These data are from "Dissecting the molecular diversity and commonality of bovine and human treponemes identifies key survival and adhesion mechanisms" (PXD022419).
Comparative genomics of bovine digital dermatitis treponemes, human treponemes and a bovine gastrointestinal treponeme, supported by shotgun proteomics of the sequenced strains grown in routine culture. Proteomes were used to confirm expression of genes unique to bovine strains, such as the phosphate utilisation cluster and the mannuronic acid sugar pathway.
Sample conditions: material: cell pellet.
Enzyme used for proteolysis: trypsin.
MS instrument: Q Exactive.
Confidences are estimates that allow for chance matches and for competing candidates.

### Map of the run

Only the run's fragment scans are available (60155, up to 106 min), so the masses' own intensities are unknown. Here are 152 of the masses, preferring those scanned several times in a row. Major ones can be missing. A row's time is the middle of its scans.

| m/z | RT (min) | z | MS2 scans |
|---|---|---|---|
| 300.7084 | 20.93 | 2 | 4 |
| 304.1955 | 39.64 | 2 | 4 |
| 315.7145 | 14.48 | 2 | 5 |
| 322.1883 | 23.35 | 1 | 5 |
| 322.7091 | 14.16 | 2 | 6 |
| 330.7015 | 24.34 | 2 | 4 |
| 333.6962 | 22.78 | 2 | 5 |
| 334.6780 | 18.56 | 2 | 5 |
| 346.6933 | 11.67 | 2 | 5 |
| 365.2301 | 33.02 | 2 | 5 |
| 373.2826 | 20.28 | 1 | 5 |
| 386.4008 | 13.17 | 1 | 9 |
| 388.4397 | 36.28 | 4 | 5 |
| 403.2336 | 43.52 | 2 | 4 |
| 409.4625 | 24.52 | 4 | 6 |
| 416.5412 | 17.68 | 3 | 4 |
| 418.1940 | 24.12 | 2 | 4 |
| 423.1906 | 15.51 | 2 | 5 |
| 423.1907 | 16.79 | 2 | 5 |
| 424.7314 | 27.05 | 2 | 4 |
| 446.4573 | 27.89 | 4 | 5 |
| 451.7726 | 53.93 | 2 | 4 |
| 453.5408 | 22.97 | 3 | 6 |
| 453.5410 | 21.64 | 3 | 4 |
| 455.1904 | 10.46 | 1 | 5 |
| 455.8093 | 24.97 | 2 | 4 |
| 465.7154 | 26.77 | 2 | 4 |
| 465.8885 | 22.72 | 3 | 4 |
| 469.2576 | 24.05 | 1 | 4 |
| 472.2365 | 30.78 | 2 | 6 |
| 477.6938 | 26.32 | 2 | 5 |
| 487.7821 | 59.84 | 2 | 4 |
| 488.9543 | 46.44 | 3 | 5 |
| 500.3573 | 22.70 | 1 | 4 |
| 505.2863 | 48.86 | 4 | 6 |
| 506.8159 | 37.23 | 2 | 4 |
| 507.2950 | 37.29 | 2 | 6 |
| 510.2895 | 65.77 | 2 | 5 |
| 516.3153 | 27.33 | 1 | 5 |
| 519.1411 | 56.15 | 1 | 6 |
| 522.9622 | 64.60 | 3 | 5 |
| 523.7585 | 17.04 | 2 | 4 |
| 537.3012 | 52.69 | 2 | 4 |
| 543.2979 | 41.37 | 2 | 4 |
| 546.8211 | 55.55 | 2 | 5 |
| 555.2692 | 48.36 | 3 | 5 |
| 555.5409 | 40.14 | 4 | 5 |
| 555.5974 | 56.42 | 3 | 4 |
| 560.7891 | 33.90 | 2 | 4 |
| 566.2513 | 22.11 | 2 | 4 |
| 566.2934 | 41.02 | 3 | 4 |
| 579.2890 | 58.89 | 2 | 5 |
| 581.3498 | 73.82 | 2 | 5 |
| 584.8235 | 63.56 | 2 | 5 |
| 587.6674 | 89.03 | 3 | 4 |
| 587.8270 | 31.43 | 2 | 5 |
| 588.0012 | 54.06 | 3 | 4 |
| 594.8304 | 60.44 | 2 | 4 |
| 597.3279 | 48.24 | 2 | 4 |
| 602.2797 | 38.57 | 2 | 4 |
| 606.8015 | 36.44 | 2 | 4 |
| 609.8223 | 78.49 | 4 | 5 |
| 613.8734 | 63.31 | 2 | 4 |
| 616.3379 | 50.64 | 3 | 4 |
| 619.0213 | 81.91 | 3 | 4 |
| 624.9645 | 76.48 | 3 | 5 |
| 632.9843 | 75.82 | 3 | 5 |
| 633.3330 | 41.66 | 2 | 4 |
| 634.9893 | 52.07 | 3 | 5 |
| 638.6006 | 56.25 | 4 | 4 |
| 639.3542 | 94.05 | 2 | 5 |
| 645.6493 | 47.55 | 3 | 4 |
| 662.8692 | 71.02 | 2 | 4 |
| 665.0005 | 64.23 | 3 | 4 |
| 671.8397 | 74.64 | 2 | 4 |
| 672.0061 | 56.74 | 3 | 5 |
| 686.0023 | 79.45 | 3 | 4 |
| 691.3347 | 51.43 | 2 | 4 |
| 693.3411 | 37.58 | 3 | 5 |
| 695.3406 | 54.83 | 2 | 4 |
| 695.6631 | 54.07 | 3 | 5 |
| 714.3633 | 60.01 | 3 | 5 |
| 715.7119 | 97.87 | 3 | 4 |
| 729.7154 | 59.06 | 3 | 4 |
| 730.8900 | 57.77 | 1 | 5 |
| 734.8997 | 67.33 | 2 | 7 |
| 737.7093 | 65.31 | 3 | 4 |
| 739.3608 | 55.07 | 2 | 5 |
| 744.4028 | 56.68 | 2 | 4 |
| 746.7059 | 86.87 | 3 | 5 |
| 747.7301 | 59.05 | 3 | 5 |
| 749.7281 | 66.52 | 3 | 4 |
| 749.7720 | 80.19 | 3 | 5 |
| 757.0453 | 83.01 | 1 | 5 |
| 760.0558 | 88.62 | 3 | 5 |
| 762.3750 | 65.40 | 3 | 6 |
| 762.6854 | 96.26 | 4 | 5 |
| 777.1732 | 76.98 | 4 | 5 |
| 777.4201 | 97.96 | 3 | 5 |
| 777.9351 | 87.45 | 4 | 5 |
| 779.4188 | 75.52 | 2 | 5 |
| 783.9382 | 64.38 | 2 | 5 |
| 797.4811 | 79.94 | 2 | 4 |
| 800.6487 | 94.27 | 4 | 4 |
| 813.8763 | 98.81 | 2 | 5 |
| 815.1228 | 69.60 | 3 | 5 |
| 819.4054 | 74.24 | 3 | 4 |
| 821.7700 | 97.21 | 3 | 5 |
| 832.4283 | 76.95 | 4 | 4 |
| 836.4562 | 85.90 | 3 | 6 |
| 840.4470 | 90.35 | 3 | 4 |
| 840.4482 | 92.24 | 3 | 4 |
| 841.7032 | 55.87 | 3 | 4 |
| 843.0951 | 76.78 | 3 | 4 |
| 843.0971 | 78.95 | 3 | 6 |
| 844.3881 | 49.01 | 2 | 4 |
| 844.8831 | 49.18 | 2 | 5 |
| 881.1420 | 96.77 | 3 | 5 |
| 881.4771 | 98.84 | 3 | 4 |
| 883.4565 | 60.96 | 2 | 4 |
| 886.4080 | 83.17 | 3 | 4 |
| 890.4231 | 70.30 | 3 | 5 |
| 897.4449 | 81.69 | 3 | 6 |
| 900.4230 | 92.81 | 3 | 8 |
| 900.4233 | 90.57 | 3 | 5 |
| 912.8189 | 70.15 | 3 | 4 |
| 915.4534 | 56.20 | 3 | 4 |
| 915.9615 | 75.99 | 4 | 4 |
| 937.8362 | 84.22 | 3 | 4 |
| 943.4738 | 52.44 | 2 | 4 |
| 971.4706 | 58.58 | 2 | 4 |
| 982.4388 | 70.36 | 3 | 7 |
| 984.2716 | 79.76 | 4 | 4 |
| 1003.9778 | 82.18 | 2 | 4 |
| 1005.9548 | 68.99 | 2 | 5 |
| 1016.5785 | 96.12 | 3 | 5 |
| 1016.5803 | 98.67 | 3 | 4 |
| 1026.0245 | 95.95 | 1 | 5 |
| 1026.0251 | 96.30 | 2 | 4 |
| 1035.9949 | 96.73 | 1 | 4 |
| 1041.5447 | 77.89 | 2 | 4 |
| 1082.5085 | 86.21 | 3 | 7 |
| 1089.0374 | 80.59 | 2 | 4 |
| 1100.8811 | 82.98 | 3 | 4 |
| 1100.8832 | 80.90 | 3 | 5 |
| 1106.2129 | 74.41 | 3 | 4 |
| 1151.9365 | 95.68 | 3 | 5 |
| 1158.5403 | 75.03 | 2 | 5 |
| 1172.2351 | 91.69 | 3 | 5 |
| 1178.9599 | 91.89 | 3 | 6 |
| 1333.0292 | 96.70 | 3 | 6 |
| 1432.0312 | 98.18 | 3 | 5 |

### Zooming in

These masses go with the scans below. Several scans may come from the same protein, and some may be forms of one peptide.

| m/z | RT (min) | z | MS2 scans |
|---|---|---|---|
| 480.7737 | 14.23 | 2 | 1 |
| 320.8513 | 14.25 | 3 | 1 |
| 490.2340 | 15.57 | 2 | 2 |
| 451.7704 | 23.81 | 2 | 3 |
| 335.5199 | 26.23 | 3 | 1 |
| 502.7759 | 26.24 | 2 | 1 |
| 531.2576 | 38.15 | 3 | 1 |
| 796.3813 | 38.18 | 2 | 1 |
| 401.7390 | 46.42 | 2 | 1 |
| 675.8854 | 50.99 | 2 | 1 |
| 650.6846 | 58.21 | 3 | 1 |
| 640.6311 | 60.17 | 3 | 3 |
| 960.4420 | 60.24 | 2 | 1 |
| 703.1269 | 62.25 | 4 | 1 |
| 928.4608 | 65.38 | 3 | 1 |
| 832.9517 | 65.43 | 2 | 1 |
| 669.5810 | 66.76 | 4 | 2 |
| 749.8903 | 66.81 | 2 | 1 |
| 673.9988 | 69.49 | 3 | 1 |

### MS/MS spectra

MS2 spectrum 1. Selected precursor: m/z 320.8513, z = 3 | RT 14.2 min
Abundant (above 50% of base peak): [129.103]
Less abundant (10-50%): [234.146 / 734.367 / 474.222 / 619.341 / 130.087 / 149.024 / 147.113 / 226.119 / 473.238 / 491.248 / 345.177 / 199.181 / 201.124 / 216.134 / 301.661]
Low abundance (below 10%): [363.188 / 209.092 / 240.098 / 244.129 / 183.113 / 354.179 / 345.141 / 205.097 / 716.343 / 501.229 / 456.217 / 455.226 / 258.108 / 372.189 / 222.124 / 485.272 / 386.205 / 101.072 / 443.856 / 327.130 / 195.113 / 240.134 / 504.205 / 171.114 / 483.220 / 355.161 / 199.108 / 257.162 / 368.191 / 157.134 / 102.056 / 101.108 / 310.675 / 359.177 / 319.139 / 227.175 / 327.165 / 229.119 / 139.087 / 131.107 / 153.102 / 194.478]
Peak labels:
* 129.103 = y1-H2O
* 234.146 = y2
* 734.367 = y6
* 474.222 = y4-NH3
* 619.341 = y5
* 130.087 = y1-NH3
* 147.113 = y1
* 473.238 = y4-H2O
* 491.248 = y4
* 345.177 = y3-H2O
* 199.181 = a2
* 201.124 = int(LD-CO)
* 216.134 = y2-H2O
* 301.661 = y5-NH3++
* 363.188 = y3
* 240.098 = int(QE-H2O)
* 244.129 = int(DK)
* 345.141 = int(QES)
* 501.229 = int(DKQE)
* 258.108 = int(QE)
* 372.189 = int(DKQ)
* 485.272 = int(LDKQ)
* 386.205 = int(KQE)
* 101.072 = imm. Q
* 327.130 = int(QES-H2O)
* 257.162 = int(KQ)
* 368.191 = int(KQE-H2O)
* 102.056 = imm. E
* 101.108 = imm. K
* 359.177 = y6-NH3++
* 227.175 = b2
* 229.119 = int(LD)
Putative peptide: ILDKQESK - 99%
Protein: NAD-dependent epimerase/dehydratase family protein (gne, A0A0B7GSC4, Treponema phagedenis)

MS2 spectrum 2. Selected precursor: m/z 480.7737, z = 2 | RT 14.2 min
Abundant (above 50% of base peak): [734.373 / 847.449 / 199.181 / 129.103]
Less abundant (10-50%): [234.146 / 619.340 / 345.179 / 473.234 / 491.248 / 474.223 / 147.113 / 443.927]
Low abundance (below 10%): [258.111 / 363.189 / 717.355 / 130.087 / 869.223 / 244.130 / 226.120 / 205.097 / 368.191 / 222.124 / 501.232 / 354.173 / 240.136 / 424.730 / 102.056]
Same neutral mass as scan 1, at another charge and at about the same time. The peaks in common include that scan's y1, y2, y3, y4, y5 and y6.
Peak labels:
* 734.373 = y6
* 847.449 = y7
* 199.181 = a2
* 129.103 = y1-H2O
* 234.146 = y2
* 619.340 = y5
* 345.179 = y3-H2O
* 473.234 = y4-H2O
* 491.248 = y4
* 474.223 = y4-NH3
* 147.113 = y1
* 258.111 = int(QE)
* 363.189 = y3
* 130.087 = y1-NH3
* 244.130 = int(DK)
* 501.232 = int(DKQE)
* 102.056 = imm. E
Putative peptide: ILDKQESK - 99%
Protein: NAD-dependent epimerase/dehydratase family protein (gne, A0A0B7GSC4, Treponema phagedenis)

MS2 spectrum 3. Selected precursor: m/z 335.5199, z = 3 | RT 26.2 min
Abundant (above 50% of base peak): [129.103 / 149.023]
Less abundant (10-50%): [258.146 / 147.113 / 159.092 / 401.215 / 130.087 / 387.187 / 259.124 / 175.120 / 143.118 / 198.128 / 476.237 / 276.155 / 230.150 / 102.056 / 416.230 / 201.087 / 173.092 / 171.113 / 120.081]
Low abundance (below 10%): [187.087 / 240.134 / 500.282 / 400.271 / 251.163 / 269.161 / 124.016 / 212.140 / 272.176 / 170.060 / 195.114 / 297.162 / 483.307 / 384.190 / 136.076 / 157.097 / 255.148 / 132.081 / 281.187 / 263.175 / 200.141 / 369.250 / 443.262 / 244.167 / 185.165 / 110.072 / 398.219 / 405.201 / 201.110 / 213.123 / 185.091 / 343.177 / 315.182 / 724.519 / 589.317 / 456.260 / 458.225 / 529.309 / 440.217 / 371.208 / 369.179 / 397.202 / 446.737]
Peak labels:
* 129.103 = y1-H2O
* 258.146 = y2-H2O
* 147.113 = y1
* 159.092 = imm. W
* 130.087 = y1-NH3
* 387.187 = y3-H2O
* 259.124 = y2-NH3
* 476.237 = y4
* 276.155 = y2
* 230.150 = b2
* 102.056 = imm. E
* 416.230 = b3
* 212.140 = b2-H2O
* 398.219 = b3-H2O
* 405.201 = y3
* 213.123 = b2-NH3
* 589.317 = y5
* 458.225 = y4-H2O
* 529.309 = b4
* 371.208 = int(WLA)
Putative peptide: TKWLAEEK - 99%
Protein: NAD-dependent epimerase/dehydratase family protein (gne, A0A0B7GSC4, Treponema phagedenis)

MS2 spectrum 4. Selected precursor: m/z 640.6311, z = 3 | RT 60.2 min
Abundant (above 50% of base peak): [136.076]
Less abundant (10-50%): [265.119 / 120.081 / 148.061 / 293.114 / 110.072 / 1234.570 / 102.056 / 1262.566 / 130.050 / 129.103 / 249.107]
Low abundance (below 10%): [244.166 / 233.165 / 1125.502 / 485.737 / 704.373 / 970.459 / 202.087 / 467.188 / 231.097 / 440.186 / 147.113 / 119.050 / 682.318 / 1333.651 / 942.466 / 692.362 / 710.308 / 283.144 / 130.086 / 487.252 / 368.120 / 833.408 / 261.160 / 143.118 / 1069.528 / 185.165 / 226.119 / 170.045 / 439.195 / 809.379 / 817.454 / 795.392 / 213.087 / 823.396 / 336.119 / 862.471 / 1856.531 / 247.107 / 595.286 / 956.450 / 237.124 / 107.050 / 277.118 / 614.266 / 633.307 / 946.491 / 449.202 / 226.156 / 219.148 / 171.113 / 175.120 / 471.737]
Peak labels:
* 136.076 = imm. Y
* 265.119 = a2
* 120.081 = imm. F
* 148.061 = y1
* 293.114 = b2
* 110.072 = imm. H
* 1234.570 = y10-H2O
* 102.056 = imm. E
* 1262.566 = b10
* 130.050 = y1-H2O
* 249.107 = y2
* 233.165 = int(FL-CO)
* 1125.502 = b9
* 467.188 = int(VDDH)
* 231.097 = y2-H2O
* 440.186 = b3
* 368.120 = int(DDH)
* 261.160 = int(FL)
* 277.118 = int(EF)
Putative peptide: YEFLDKVDDHVFYTE - 90%
Protein: NAD-dependent epimerase/dehydratase family protein (gne, A0A0B7GSC4, Treponema phagedenis)

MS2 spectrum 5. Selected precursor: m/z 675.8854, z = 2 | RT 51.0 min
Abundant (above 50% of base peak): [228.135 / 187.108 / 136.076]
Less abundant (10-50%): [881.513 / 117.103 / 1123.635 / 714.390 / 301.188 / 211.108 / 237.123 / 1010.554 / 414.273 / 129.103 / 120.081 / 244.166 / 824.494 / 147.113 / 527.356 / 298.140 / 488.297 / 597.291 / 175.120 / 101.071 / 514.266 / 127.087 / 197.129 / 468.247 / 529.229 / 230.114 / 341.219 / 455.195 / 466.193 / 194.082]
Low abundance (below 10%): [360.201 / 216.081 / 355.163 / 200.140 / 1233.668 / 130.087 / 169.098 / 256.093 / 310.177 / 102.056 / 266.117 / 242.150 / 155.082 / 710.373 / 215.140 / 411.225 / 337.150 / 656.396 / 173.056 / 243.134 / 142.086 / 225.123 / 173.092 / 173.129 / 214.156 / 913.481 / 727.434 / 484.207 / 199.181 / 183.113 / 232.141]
Peak labels:
* 228.135 = b2
* 881.513 = y9
* 1123.635 = y11
* 301.188 = y3
* 211.108 = b2-NH3
* 1010.554 = y10
* 414.273 = y4
* 129.103 = y1-H2O
* 244.166 = y2
* 824.494 = y8
* 147.113 = y1
* 527.356 = y5
* 298.140 = int(PAE)
* 101.071 = imm. Q
* 127.087 = int(GP-CO)
* 341.219 = b3
* 355.163 = int(EGPA)
* 200.140 = a2
* 130.087 = y1-NH3
* 169.098 = int(PA)
* 102.056 = imm. E
* 242.150 = int(QL)
* 155.082 = int(GP)
* 215.140 = int(LE-CO)
* 411.225 = int(PAEI)
* 656.396 = y6
* 243.134 = int(LE)
* 225.123 = int(LE-H2O)
* 214.156 = int(QL-CO)
* 727.434 = y7
Putative peptide: VQLEGPAEIIGPK - 99%
Protein: Beta-galactosidase (lacZ, A0A0B7GXG2, Treponema phagedenis)

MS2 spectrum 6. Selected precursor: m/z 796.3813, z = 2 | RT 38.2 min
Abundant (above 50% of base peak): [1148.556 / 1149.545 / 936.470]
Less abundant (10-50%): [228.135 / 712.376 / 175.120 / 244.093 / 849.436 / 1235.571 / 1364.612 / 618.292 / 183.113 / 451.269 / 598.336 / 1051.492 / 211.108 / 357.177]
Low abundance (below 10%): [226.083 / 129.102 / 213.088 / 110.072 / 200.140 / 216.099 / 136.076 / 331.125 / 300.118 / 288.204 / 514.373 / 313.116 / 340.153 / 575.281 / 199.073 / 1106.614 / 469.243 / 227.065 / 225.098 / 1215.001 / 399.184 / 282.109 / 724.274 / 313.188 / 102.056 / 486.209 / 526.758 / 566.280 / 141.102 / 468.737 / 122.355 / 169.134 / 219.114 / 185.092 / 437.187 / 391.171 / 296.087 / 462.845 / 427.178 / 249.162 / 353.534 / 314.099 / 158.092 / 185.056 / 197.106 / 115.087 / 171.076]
Peak labels:
* 1148.556 = y9
* 936.470 = y7
* 228.135 = b2
* 712.376 = y5
* 175.120 = y1
* 244.093 = int(NE)
* 849.436 = y6
* 1235.571 = y10
* 1364.612 = y11
* 618.292 = y10++
* 451.269 = y3
* 598.336 = y4
* 1051.492 = y8
* 211.108 = b2-NH3
* 357.177 = b3
* 226.083 = int(NE-H2O)
* 213.088 = int(PD)
* 110.072 = imm. H
* 200.140 = a2
* 216.099 = int(NE-CO)
* 136.076 = imm. Y
* 331.125 = int(NES)
* 300.118 = int(SPD)
* 288.204 = y2
* 313.116 = int(NES-H2O)
* 340.153 = b3-NH3
* 225.098 = int(SH)
* 282.109 = int(SPD-H2O)
* 102.056 = imm. E
* 486.209 = int(SHNF)
* 468.737 = y7++
* 185.092 = int(SP)
* 427.178 = b4-NH3
* 158.092 = y1-NH3
* 197.106 = int(SH-CO)
Putative peptide: INESPDSHNFYLR - 99%
Protein: Beta-galactosidase (lacZ, A0A0B7GXG2, Treponema phagedenis)

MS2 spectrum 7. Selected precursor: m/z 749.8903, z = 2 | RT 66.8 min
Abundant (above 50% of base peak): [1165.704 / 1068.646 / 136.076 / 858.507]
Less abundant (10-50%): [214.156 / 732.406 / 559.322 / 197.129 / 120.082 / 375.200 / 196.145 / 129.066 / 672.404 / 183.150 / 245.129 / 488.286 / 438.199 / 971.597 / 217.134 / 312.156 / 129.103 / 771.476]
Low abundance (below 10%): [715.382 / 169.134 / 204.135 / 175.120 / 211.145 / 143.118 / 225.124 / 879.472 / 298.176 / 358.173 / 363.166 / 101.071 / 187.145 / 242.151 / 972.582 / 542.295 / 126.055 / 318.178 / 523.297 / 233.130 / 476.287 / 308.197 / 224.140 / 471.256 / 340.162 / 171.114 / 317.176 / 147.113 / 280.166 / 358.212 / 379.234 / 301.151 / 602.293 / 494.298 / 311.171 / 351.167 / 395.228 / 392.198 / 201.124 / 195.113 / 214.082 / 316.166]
Peak labels:
* 214.156 = a2
* 732.406 = y7
* 120.082 = imm. F
* 375.200 = y4
* 488.286 = y5
* 312.156 = b3-NH3
* 129.103 = y1-H2O
* 715.382 = y7-NH3
* 204.135 = y2
* 225.124 = b2-NH3
* 879.472 = y8
* 358.173 = y4-NH3
* 101.071 = a1
* 242.151 = b2
* 318.178 = y3
* 224.140 = b2-H2O
* 471.256 = y5-NH3
* 147.113 = y1
* 358.212 = int(PFI)
* 301.151 = y3-NH3
* 602.293 = b6-H2O
* 311.171 = b3-H2O
* 392.198 = int(FFP)
Putative peptide: QISSGFFPFIGNGK - 99%
Protein: NAD-dependent epimerase/dehydratase family protein (gne, A0A0B7GSC4, Treponema phagedenis)
Likely co-fragmented peptide: GIYPPISVLPSLSR [z=2] - b2 171.114, y1 175.120, y5 559.322, y6 672.404, y7 771.476, y8 858.507, y9 971.597, y10 1068.646, y11 1165.704

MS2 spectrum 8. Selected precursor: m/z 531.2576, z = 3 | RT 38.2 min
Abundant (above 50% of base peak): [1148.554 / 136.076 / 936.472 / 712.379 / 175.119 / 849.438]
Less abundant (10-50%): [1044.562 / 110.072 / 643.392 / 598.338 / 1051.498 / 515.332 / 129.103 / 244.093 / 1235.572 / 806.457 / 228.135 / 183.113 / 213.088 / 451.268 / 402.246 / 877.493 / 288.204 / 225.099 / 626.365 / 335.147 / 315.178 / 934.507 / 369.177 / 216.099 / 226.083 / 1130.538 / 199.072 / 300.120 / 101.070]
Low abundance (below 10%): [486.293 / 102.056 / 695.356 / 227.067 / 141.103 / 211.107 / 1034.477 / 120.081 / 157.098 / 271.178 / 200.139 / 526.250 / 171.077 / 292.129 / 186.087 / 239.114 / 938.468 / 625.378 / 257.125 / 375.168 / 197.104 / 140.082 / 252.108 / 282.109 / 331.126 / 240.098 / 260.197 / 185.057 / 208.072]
The same neutral mass as scan 6, in a different charge state and at about the same time. The peaks in common include that scan's y3, y4, y5, y6, y7, y8, y9 and y10.
Peak labels:
* 1148.554 = y9
* 136.076 = imm. Y
* 936.472 = y7
* 712.379 = y5
* 175.119 = y1
* 849.438 = y6
* 110.072 = imm. H
* 598.338 = y4
* 1051.498 = y8
* 244.093 = int(NE)
* 1235.572 = y10
* 228.135 = b2
* 213.088 = int(PD)
* 451.268 = y3
* 288.204 = y2
* 225.099 = int(SH)
* 216.099 = int(NE-CO)
* 226.083 = int(NE-H2O)
* 1130.538 = y9-H2O
* 300.120 = int(SPD)
* 102.056 = imm. E
* 695.356 = y5-NH3
* 211.107 = b2-NH3
* 1034.477 = y8-NH3
* 120.081 = imm. F
* 271.178 = y2-NH3
* 200.139 = a2
* 526.250 = y8++
* 197.104 = int(SH-CO)
* 252.108 = int(HN)
* 282.109 = int(SPD-H2O)
* 331.126 = int(NES)
Putative peptide: INESPDSHNFYLR - 99%
Protein: Beta-galactosidase (lacZ, A0A0B7GXG2, Treponema phagedenis)
Likely co-fragmented peptide: QGAYQINLR [z=2] - b2 186.087, b3 257.125, y3 402.246, y4 515.332, y5 643.392, y6 806.457, y7 877.493, y8 934.507

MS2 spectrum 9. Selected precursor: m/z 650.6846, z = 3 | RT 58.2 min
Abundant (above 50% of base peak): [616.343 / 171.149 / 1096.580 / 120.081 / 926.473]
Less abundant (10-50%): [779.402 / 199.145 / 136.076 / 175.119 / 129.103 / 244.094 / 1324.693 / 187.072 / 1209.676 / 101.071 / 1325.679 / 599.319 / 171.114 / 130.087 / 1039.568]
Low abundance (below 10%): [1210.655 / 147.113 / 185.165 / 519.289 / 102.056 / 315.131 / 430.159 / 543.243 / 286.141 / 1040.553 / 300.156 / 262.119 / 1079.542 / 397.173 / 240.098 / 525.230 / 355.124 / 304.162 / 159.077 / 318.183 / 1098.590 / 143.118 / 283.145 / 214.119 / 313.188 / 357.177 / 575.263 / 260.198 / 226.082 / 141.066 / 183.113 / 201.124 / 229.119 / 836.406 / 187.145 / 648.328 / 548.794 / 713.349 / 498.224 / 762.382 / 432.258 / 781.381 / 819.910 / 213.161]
Peak labels:
* 616.343 = y5
* 171.149 = a2
* 1096.580 = y9
* 120.081 = imm. F
* 926.473 = y7
* 779.402 = y6
* 199.145 = b2
* 136.076 = imm. Y
* 175.119 = y1
* 244.094 = int(QD)
* 1324.693 = y11
* 187.072 = int(GE)
* 1209.676 = y10
* 101.071 = imm. Q
* 599.319 = y5-NH3
* 171.114 = int(IG)
* 1039.568 = y8
* 185.165 = int(VI-CO)
* 519.289 = y4
* 102.056 = imm. E
* 315.131 = int(GEQ)
* 430.159 = int(GEQD)
* 286.141 = int(DLG)
* 300.156 = int(IGE)
* 304.162 = y2
* 159.077 = int(GE-CO)
* 318.183 = int(GLF)
* 143.118 = int(IG-CO)
* 313.188 = int(PSK)
* 357.177 = int(QDL)
* 201.124 = int(DL-CO)
* 229.119 = int(DL)
* 548.794 = y9++
* 762.382 = y6-NH3
* 432.258 = y3
* 819.910 = y14++
* 213.161 = int(VI)
Putative peptide: VVIGEQDLGLFYPSKER - 99%
Protein: Beta-galactosidase (lacZ, A0A0B7GXG2, Treponema phagedenis)

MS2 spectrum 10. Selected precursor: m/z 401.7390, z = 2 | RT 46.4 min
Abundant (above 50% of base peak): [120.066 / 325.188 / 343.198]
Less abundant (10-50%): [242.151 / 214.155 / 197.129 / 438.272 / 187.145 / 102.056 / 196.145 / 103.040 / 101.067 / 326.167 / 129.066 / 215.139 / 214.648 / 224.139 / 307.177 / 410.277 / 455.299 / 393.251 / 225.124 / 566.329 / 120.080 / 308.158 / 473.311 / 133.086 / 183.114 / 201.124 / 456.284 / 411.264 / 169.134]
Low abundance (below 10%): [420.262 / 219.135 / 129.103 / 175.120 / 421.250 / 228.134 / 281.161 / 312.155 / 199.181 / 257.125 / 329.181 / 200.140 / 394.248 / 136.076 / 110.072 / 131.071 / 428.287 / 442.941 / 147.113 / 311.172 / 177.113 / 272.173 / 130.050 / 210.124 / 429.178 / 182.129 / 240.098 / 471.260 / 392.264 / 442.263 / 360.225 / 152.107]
Peak labels:
* 120.066 = y1
* 325.188 = b3-H2O
* 343.198 = b3
* 242.151 = b2
* 214.155 = a2
* 197.129 = int(IT-H2O)
* 438.272 = b4-H2O
* 187.145 = int(IT-CO)
* 102.056 = y1-H2O
* 215.139 = int(IT)
* 224.139 = b2-H2O
* 225.124 = b2-NH3
* 566.329 = b5-H2O
* 201.124 = y2-H2O
* 456.284 = b4
* 219.135 = y2
* 228.134 = int(QV)
* 329.181 = y3-H2O
* 200.140 = int(QV-CO)
* 428.287 = a4
* 442.263 = y4-H2O
Putative peptide: QITIQVT - 99%
Protein: Beta-galactosidase (lacZ, A0A0B7GXG2, Treponema phagedenis)

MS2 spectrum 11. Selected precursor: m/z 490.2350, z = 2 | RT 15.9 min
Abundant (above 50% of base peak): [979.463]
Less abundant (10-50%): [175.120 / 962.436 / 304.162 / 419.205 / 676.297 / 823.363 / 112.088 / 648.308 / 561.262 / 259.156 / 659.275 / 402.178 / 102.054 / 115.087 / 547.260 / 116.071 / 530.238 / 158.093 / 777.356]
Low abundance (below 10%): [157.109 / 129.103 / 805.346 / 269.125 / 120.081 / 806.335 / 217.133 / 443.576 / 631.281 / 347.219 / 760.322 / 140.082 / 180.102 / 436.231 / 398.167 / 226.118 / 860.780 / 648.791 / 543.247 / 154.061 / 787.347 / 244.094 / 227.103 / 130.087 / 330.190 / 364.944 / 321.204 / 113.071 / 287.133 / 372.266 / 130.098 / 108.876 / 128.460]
Peak labels:
* 979.463 = p
* 175.120 = y1
* 304.162 = y2
* 419.205 = b3
* 676.297 = b5
* 823.363 = y6
* 112.088 = imm. R-NH3
* 648.308 = a5
* 561.262 = y4
* 659.275 = b5-NH3
* 402.178 = b3-NH3
* 102.054 = imm. E
* 547.260 = b4
* 530.238 = b4-NH3
* 158.093 = y1-NH3
* 777.356 = a6
* 157.109 = y1-H2O
* 805.346 = b6
* 120.081 = imm. F
* 806.335 = y6-NH3
* 543.247 = y4-H2O
* 787.347 = b6-H2O
* 244.094 = int(DQ)
* 287.133 = y2-NH3
Putative peptide: RFDQEER - 99%
Protein: Beta-galactosidase (lacZ, A0A0B7GXG2, Treponema phagedenis)

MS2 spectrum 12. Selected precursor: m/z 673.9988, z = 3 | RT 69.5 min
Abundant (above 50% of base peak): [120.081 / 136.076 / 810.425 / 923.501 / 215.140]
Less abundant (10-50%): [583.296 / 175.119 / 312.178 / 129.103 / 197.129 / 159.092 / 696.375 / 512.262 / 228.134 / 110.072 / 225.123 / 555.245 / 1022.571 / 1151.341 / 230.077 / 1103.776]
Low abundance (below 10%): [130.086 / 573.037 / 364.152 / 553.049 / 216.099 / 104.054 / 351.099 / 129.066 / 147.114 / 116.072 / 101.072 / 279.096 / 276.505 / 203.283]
Peak labels:
* 120.081 = imm. F
* 136.076 = imm. Y
* 810.425 = y7
* 923.501 = y8
* 215.140 = a2
* 583.296 = y5
* 175.119 = y1
* 312.178 = y2
* 696.375 = y6
* 512.262 = y4
* 228.134 = int(IN)
* 110.072 = imm. H
* 225.123 = b2-H2O
* 555.245 = b5-H2O
* 1022.571 = y9
* 230.077 = int(DN)
* 364.152 = int(TFD)
* 216.099 = int(NT)
* 279.096 = int(DY)
Putative peptide: ELDNTFDYVINLAAEHR - 99%
Protein: NAD-dependent epimerase/dehydratase family protein (gne, A0A0B7GSC4, Treponema phagedenis)

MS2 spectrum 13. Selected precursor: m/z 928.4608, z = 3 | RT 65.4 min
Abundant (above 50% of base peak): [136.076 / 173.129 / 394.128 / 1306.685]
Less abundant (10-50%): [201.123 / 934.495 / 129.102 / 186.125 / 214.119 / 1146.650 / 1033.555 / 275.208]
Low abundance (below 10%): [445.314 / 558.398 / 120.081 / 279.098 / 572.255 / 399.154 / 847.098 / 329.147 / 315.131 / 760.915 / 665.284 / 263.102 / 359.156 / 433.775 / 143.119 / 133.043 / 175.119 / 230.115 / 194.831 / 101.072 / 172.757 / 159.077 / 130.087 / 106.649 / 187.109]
Peak labels:
* 136.076 = imm. Y
* 173.129 = a2
* 394.128 = int(YDD)
* 1306.685 = y11
* 201.123 = b2
* 934.495 = y8
* 129.102 = y1-H2O
* 186.125 = int(VN-CO)
* 214.119 = int(VN)
* 1146.650 = y10
* 275.208 = y2
* 445.314 = y4
* 558.398 = y5
* 279.098 = int(YD)
* 329.147 = int(DVN)
* 315.131 = int(AEN)
* 359.156 = int(TGAE)
* 133.043 = imm. C(cam)
* 230.115 = int(TGA)
* 159.077 = int(TG)
* 130.087 = y1-NH3
Putative peptide: SLYDDVNVTGAENVC[Carbamidomethyl]LVC[Carbamidomethyl]SELGIKK - 90%
Protein: NAD-dependent epimerase/dehydratase family protein (gne, A0A0B7GSC4, Treponema phagedenis)

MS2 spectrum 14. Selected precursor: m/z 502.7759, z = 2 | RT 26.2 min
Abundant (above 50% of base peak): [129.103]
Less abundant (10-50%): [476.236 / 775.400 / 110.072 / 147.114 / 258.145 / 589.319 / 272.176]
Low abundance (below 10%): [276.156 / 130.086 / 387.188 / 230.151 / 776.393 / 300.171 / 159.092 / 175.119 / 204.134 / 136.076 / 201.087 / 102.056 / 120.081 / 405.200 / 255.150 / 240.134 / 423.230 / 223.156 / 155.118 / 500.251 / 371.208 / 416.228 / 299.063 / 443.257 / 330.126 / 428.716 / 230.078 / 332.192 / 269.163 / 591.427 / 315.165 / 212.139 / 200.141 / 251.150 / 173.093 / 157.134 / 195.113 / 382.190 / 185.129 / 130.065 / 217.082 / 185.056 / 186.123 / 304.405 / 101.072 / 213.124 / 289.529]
The same neutral mass as scan 3, at another charge and at about the same time. The peaks in common include that scan's b2, b3, y1, y2, y3, y4 and y5.
Peak labels:
* 129.103 = y1-H2O
* 476.236 = y4
* 775.400 = y6
* 147.114 = y1
* 258.145 = y2-H2O
* 589.319 = y5
* 276.156 = y2
* 130.086 = y1-NH3
* 387.188 = y3-H2O
* 230.151 = b2
* 159.092 = imm. W
* 102.056 = imm. E
* 405.200 = y3
* 500.251 = int(WLAE)
* 371.208 = int(WLA)
* 416.228 = b3
* 212.139 = b2-H2O
* 213.124 = b2-NH3
Putative peptide: TKWLAEEK - 99%
Protein: NAD-dependent epimerase/dehydratase family protein (gne, A0A0B7GSC4, Treponema phagedenis)

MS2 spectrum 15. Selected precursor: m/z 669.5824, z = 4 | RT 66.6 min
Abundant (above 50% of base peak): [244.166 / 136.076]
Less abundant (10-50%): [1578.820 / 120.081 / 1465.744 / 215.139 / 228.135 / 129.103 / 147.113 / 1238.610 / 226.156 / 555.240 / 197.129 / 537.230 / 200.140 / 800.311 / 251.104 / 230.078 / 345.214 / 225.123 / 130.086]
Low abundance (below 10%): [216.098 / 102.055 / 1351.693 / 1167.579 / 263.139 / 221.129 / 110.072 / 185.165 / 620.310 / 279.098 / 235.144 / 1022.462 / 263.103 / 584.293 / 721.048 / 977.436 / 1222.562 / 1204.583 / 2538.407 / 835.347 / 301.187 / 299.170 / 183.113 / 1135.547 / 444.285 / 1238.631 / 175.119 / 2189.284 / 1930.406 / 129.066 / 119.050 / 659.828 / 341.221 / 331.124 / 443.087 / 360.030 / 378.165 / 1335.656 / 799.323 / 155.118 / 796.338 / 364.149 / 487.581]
Against scan 12, this peptide measures about 655.33 Da heavier. Shifted by that mass: that scan's y4 to 1167.579 (y10 here), y5 to 1238.610 (y11 here), y6 to 1351.693 (y12 here), y7 to 1465.744 (y13 here), y8 to 1578.820 (y14 here).
Peak labels:
* 244.166 = y2
* 136.076 = imm. Y
* 1578.820 = y14
* 120.081 = imm. F
* 1465.744 = y13
* 215.139 = a2
* 228.135 = int(IN)
* 129.103 = y1-H2O
* 147.113 = y1
* 1238.610 = y11
* 226.156 = y2-H2O
* 555.240 = b5-H2O
* 200.140 = int(IN-CO)
* 251.104 = int(DY-CO)
* 230.078 = int(DN)
* 345.214 = y3
* 225.123 = b2-H2O
* 130.086 = y1-NH3
* 216.098 = int(NT)
* 102.055 = a1
* 1351.693 = y12
* 1167.579 = y10
* 263.139 = int(YV)
* 110.072 = imm. H
* 279.098 = int(DY)
* 235.144 = int(YV-CO)
* 263.103 = int(FD)
* 584.293 = y10++
* 835.347 = b7
* 299.170 = int(NLA)
* 444.285 = y4
* 341.221 = int(INL)
* 331.124 = int(DNT)
* 378.165 = int(DYV)
* 364.149 = int(TFD)
Putative peptide: ELDNTFDYVINLAAEHRDDVTPK - 90%
Protein: NAD-dependent epimerase/dehydratase family protein (gne, A0A0B7GSC4, Treponema phagedenis)

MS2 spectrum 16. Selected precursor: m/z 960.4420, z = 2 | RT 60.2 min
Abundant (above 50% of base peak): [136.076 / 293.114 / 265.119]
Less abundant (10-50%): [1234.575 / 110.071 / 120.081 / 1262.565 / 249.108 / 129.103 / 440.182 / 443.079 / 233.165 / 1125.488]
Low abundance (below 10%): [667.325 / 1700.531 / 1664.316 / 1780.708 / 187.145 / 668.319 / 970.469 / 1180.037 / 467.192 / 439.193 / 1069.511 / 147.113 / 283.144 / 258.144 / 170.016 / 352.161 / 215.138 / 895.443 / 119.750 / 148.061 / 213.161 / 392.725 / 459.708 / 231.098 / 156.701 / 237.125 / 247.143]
The same neutral mass as scan 4, in a different charge state and at about the same time. Shared peaks include that scan's b2, b3, b10, y1 and y2.
Peak labels:
* 136.076 = imm. Y
* 293.114 = b2
* 265.119 = a2
* 1234.575 = y10-H2O
* 110.071 = imm. H
* 120.081 = imm. F
* 1262.565 = b10
* 249.108 = y2
* 440.182 = b3
* 467.192 = int(VDDH)
* 352.161 = int(DHV)
* 895.443 = b7
* 148.061 = y1
* 231.098 = y2-H2O
* 247.143 = int(VF)
Putative peptide: YEFLDKVDDHVFYTE - 99%
Protein: NAD-dependent epimerase/dehydratase family protein (gne, A0A0B7GSC4, Treponema phagedenis)

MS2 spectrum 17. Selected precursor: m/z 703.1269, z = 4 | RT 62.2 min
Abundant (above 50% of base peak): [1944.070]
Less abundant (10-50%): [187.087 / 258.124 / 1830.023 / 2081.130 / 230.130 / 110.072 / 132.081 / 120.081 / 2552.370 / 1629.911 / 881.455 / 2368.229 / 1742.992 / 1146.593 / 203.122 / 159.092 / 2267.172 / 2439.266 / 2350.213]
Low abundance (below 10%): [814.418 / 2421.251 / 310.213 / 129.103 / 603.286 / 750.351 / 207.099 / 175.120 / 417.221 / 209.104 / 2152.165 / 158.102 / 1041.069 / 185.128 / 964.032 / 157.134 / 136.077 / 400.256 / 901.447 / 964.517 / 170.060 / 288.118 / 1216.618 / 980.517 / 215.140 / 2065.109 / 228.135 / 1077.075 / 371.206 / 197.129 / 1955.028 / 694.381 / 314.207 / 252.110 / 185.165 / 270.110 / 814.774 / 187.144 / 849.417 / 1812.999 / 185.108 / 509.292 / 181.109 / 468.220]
Peak labels:
* 1944.070 = y17
* 258.124 = b2
* 1830.023 = y16
* 2081.130 = y18
* 230.130 = a2
* 110.072 = imm. H
* 120.081 = imm. F
* 2552.370 = y23
* 1629.911 = y14
* 2368.229 = y21
* 1742.992 = y15
* 1146.593 = y10
* 159.092 = imm. W
* 2267.172 = y20
* 2439.266 = y22
* 2350.213 = y21-H2O
* 2421.251 = y22-H2O
* 603.286 = y5
* 750.351 = y6
* 175.120 = y1
* 417.221 = y3
* 209.104 = int(AH)
* 2152.165 = y19
* 1041.069 = y18++
* 185.128 = int(LA)
* 964.032 = y17-NH3++
* 157.134 = int(LA-CO)
* 288.118 = int(ATD)
* 215.140 = int(LT)
* 371.206 = b3
* 197.129 = int(LT-H2O)
* 694.381 = y18+++
* 252.110 = int(HN)
* 270.110 = int(ATD-H2O)
* 187.144 = int(LT-CO)
* 849.417 = y7
* 1812.999 = y16-NH3
* 181.109 = int(AH-CO)
Putative peptide: AWLATDAHNSLTIIRPTVVFGEQNR - 98%
Protein: NAD-dependent epimerase/dehydratase family protein (gne, A0A0B7GSC4, Treponema phagedenis)

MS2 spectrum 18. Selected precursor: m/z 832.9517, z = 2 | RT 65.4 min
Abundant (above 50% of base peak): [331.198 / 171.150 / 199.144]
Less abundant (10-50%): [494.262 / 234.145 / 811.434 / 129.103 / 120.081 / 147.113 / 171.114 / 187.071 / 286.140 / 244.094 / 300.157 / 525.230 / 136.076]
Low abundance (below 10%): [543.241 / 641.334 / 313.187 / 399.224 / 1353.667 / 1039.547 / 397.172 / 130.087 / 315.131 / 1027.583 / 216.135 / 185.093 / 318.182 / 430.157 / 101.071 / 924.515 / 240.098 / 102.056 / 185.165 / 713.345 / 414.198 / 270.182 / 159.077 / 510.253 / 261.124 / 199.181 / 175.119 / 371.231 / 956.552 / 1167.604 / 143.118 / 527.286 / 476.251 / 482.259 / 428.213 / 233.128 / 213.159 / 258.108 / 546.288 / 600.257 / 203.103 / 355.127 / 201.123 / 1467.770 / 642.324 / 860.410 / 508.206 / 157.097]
Relative to scan 9, this peptide measures about 285.14 Da lighter. Shared peaks include scan 9's b2. Shifted by that mass: scan 9's y3 to 147.113 (y1 here), y4 to 234.145 (y2 here), y5 to 331.198 (y3 here), y6 to 494.262 (y4 here), y7 to 641.334 (y5 here).
Peak labels:
* 331.198 = y3
* 171.150 = a2
* 199.144 = b2
* 494.262 = y4
* 234.145 = y2
* 811.434 = y7
* 129.103 = y1-H2O
* 120.081 = imm. F
* 147.113 = y1
* 171.114 = int(IG)
* 187.071 = int(GE)
* 286.140 = int(DLG)
* 244.094 = int(QD)
* 300.157 = int(IGE)
* 136.076 = imm. Y
* 641.334 = y5
* 313.187 = y3-H2O
* 399.224 = int(VIGE)
* 1353.667 = y12
* 1039.547 = y9
* 130.087 = y1-NH3
* 315.131 = int(GEQ)
* 216.135 = y2-H2O
* 185.093 = int(PS)
* 318.182 = int(GLF)
* 430.157 = int(GEQD)
* 101.071 = imm. Q
* 924.515 = y8
* 240.098 = int(EQ-H2O)
* 102.056 = imm. E
* 185.165 = int(VI-CO)
* 414.198 = int(QDLG)
* 270.182 = int(VIG)
* 159.077 = int(GE-CO)
* 261.124 = int(YP)
* 1167.604 = y10
* 143.118 = int(IG-CO)
* 476.251 = y4-H2O
* 428.213 = int(IGEQ)
* 233.128 = int(YP-CO)
* 213.159 = int(VI)
* 258.108 = int(EQ)
* 157.097 = int(PS-CO)
Putative peptide: VVIGEQDLGLFYPSK - 99%
Protein: Beta-galactosidase (lacZ, A0A0B7GXG2, Treponema phagedenis)

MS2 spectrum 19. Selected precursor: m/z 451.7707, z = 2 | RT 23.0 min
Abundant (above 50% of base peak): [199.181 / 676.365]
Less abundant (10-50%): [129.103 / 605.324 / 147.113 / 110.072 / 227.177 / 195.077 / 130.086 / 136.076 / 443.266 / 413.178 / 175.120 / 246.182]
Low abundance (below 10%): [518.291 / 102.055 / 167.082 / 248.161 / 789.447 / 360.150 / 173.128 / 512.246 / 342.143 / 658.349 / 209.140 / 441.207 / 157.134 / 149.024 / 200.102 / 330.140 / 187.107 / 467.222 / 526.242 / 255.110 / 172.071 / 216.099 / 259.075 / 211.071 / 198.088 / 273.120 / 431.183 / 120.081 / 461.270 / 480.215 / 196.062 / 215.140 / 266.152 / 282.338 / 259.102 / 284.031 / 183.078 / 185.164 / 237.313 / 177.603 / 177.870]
Peak labels:
* 199.181 = a2
* 676.365 = y7
* 129.103 = y1-H2O
* 605.324 = y6
* 147.113 = y1
* 227.177 = b2
* 130.086 = y1-NH3
* 443.266 = y4-H2O
* 246.182 = y2
* 518.291 = y5
* 789.447 = y8
* 360.150 = int(SGNT)
* 658.349 = y7-H2O
* 330.140 = int(ASGN)
* 255.110 = int(GNT-H2O)
* 172.071 = int(GN)
* 216.099 = int(NT)
* 198.088 = int(NT-H2O)
* 273.120 = int(GNT)
* 461.270 = y4
* 259.102 = int(SGN)
Putative peptide: LLASGNTVK - 99%
Protein: NAD-dependent epimerase/dehydratase family protein (gne, A0A0B7GSC4, Treponema phagedenis)

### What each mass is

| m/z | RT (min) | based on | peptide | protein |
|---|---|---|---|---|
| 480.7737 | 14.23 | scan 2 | ILDKQESK | gne |
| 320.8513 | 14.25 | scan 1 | ILDKQESK | gne |
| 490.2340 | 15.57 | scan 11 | RFDQEER | lacZ |
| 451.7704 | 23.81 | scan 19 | LLASGNTVK | gne |
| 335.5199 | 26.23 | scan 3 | TKWLAEEK | gne |
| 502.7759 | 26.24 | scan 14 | TKWLAEEK | gne |
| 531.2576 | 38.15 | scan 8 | INESPDSHNFYLR | lacZ |
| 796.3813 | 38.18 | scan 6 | INESPDSHNFYLR | lacZ |
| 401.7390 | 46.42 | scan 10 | QITIQVT | lacZ |
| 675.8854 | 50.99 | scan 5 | VQLEGPAEIIGPK | lacZ |
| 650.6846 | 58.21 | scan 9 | VVIGEQDLGLFYPSKER | lacZ |
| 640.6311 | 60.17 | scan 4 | YEFLDKVDDHVFYTE | gne |
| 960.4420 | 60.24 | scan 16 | YEFLDKVDDHVFYTE | gne |
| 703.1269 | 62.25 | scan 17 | AWLATDAHNSLTIIRPTVVFGEQNR | gne |
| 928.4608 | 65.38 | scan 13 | SLYDDVNVTGAENVC[Carbamidomethyl]LVC[Carbamidomethyl]SELGIKK | gne |
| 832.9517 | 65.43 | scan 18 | VVIGEQDLGLFYPSK | lacZ |
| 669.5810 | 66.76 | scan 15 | ELDNTFDYVINLAAEHRDDVTPK | gne |
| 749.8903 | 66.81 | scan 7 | QISSGFFPFIGNGK | gne |
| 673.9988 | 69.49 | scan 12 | ELDNTFDYVINLAAEHR | gne |

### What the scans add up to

- Scans 1, 2, 3, 4, 7, 12, 13, 14, 15, 16, 17 and 19: 9 peptides of NAD-dependent epimerase/dehydratase family protein (gne, A0A0B7GSC4, Treponema phagedenis). These scans cover residues 20-36, 56-103, 135-142, 145-169, 178-191 and 315-329 of its 329 residues.
- Scans 5, 6, 8, 9, 10, 11 and 18: 6 peptides of Beta-galactosidase (lacZ, A0A0B7GXG2, Treponema phagedenis). These scans cover residues 394-406, 485-491, 596-612, 702-714 and 749-755 of its 755 residues.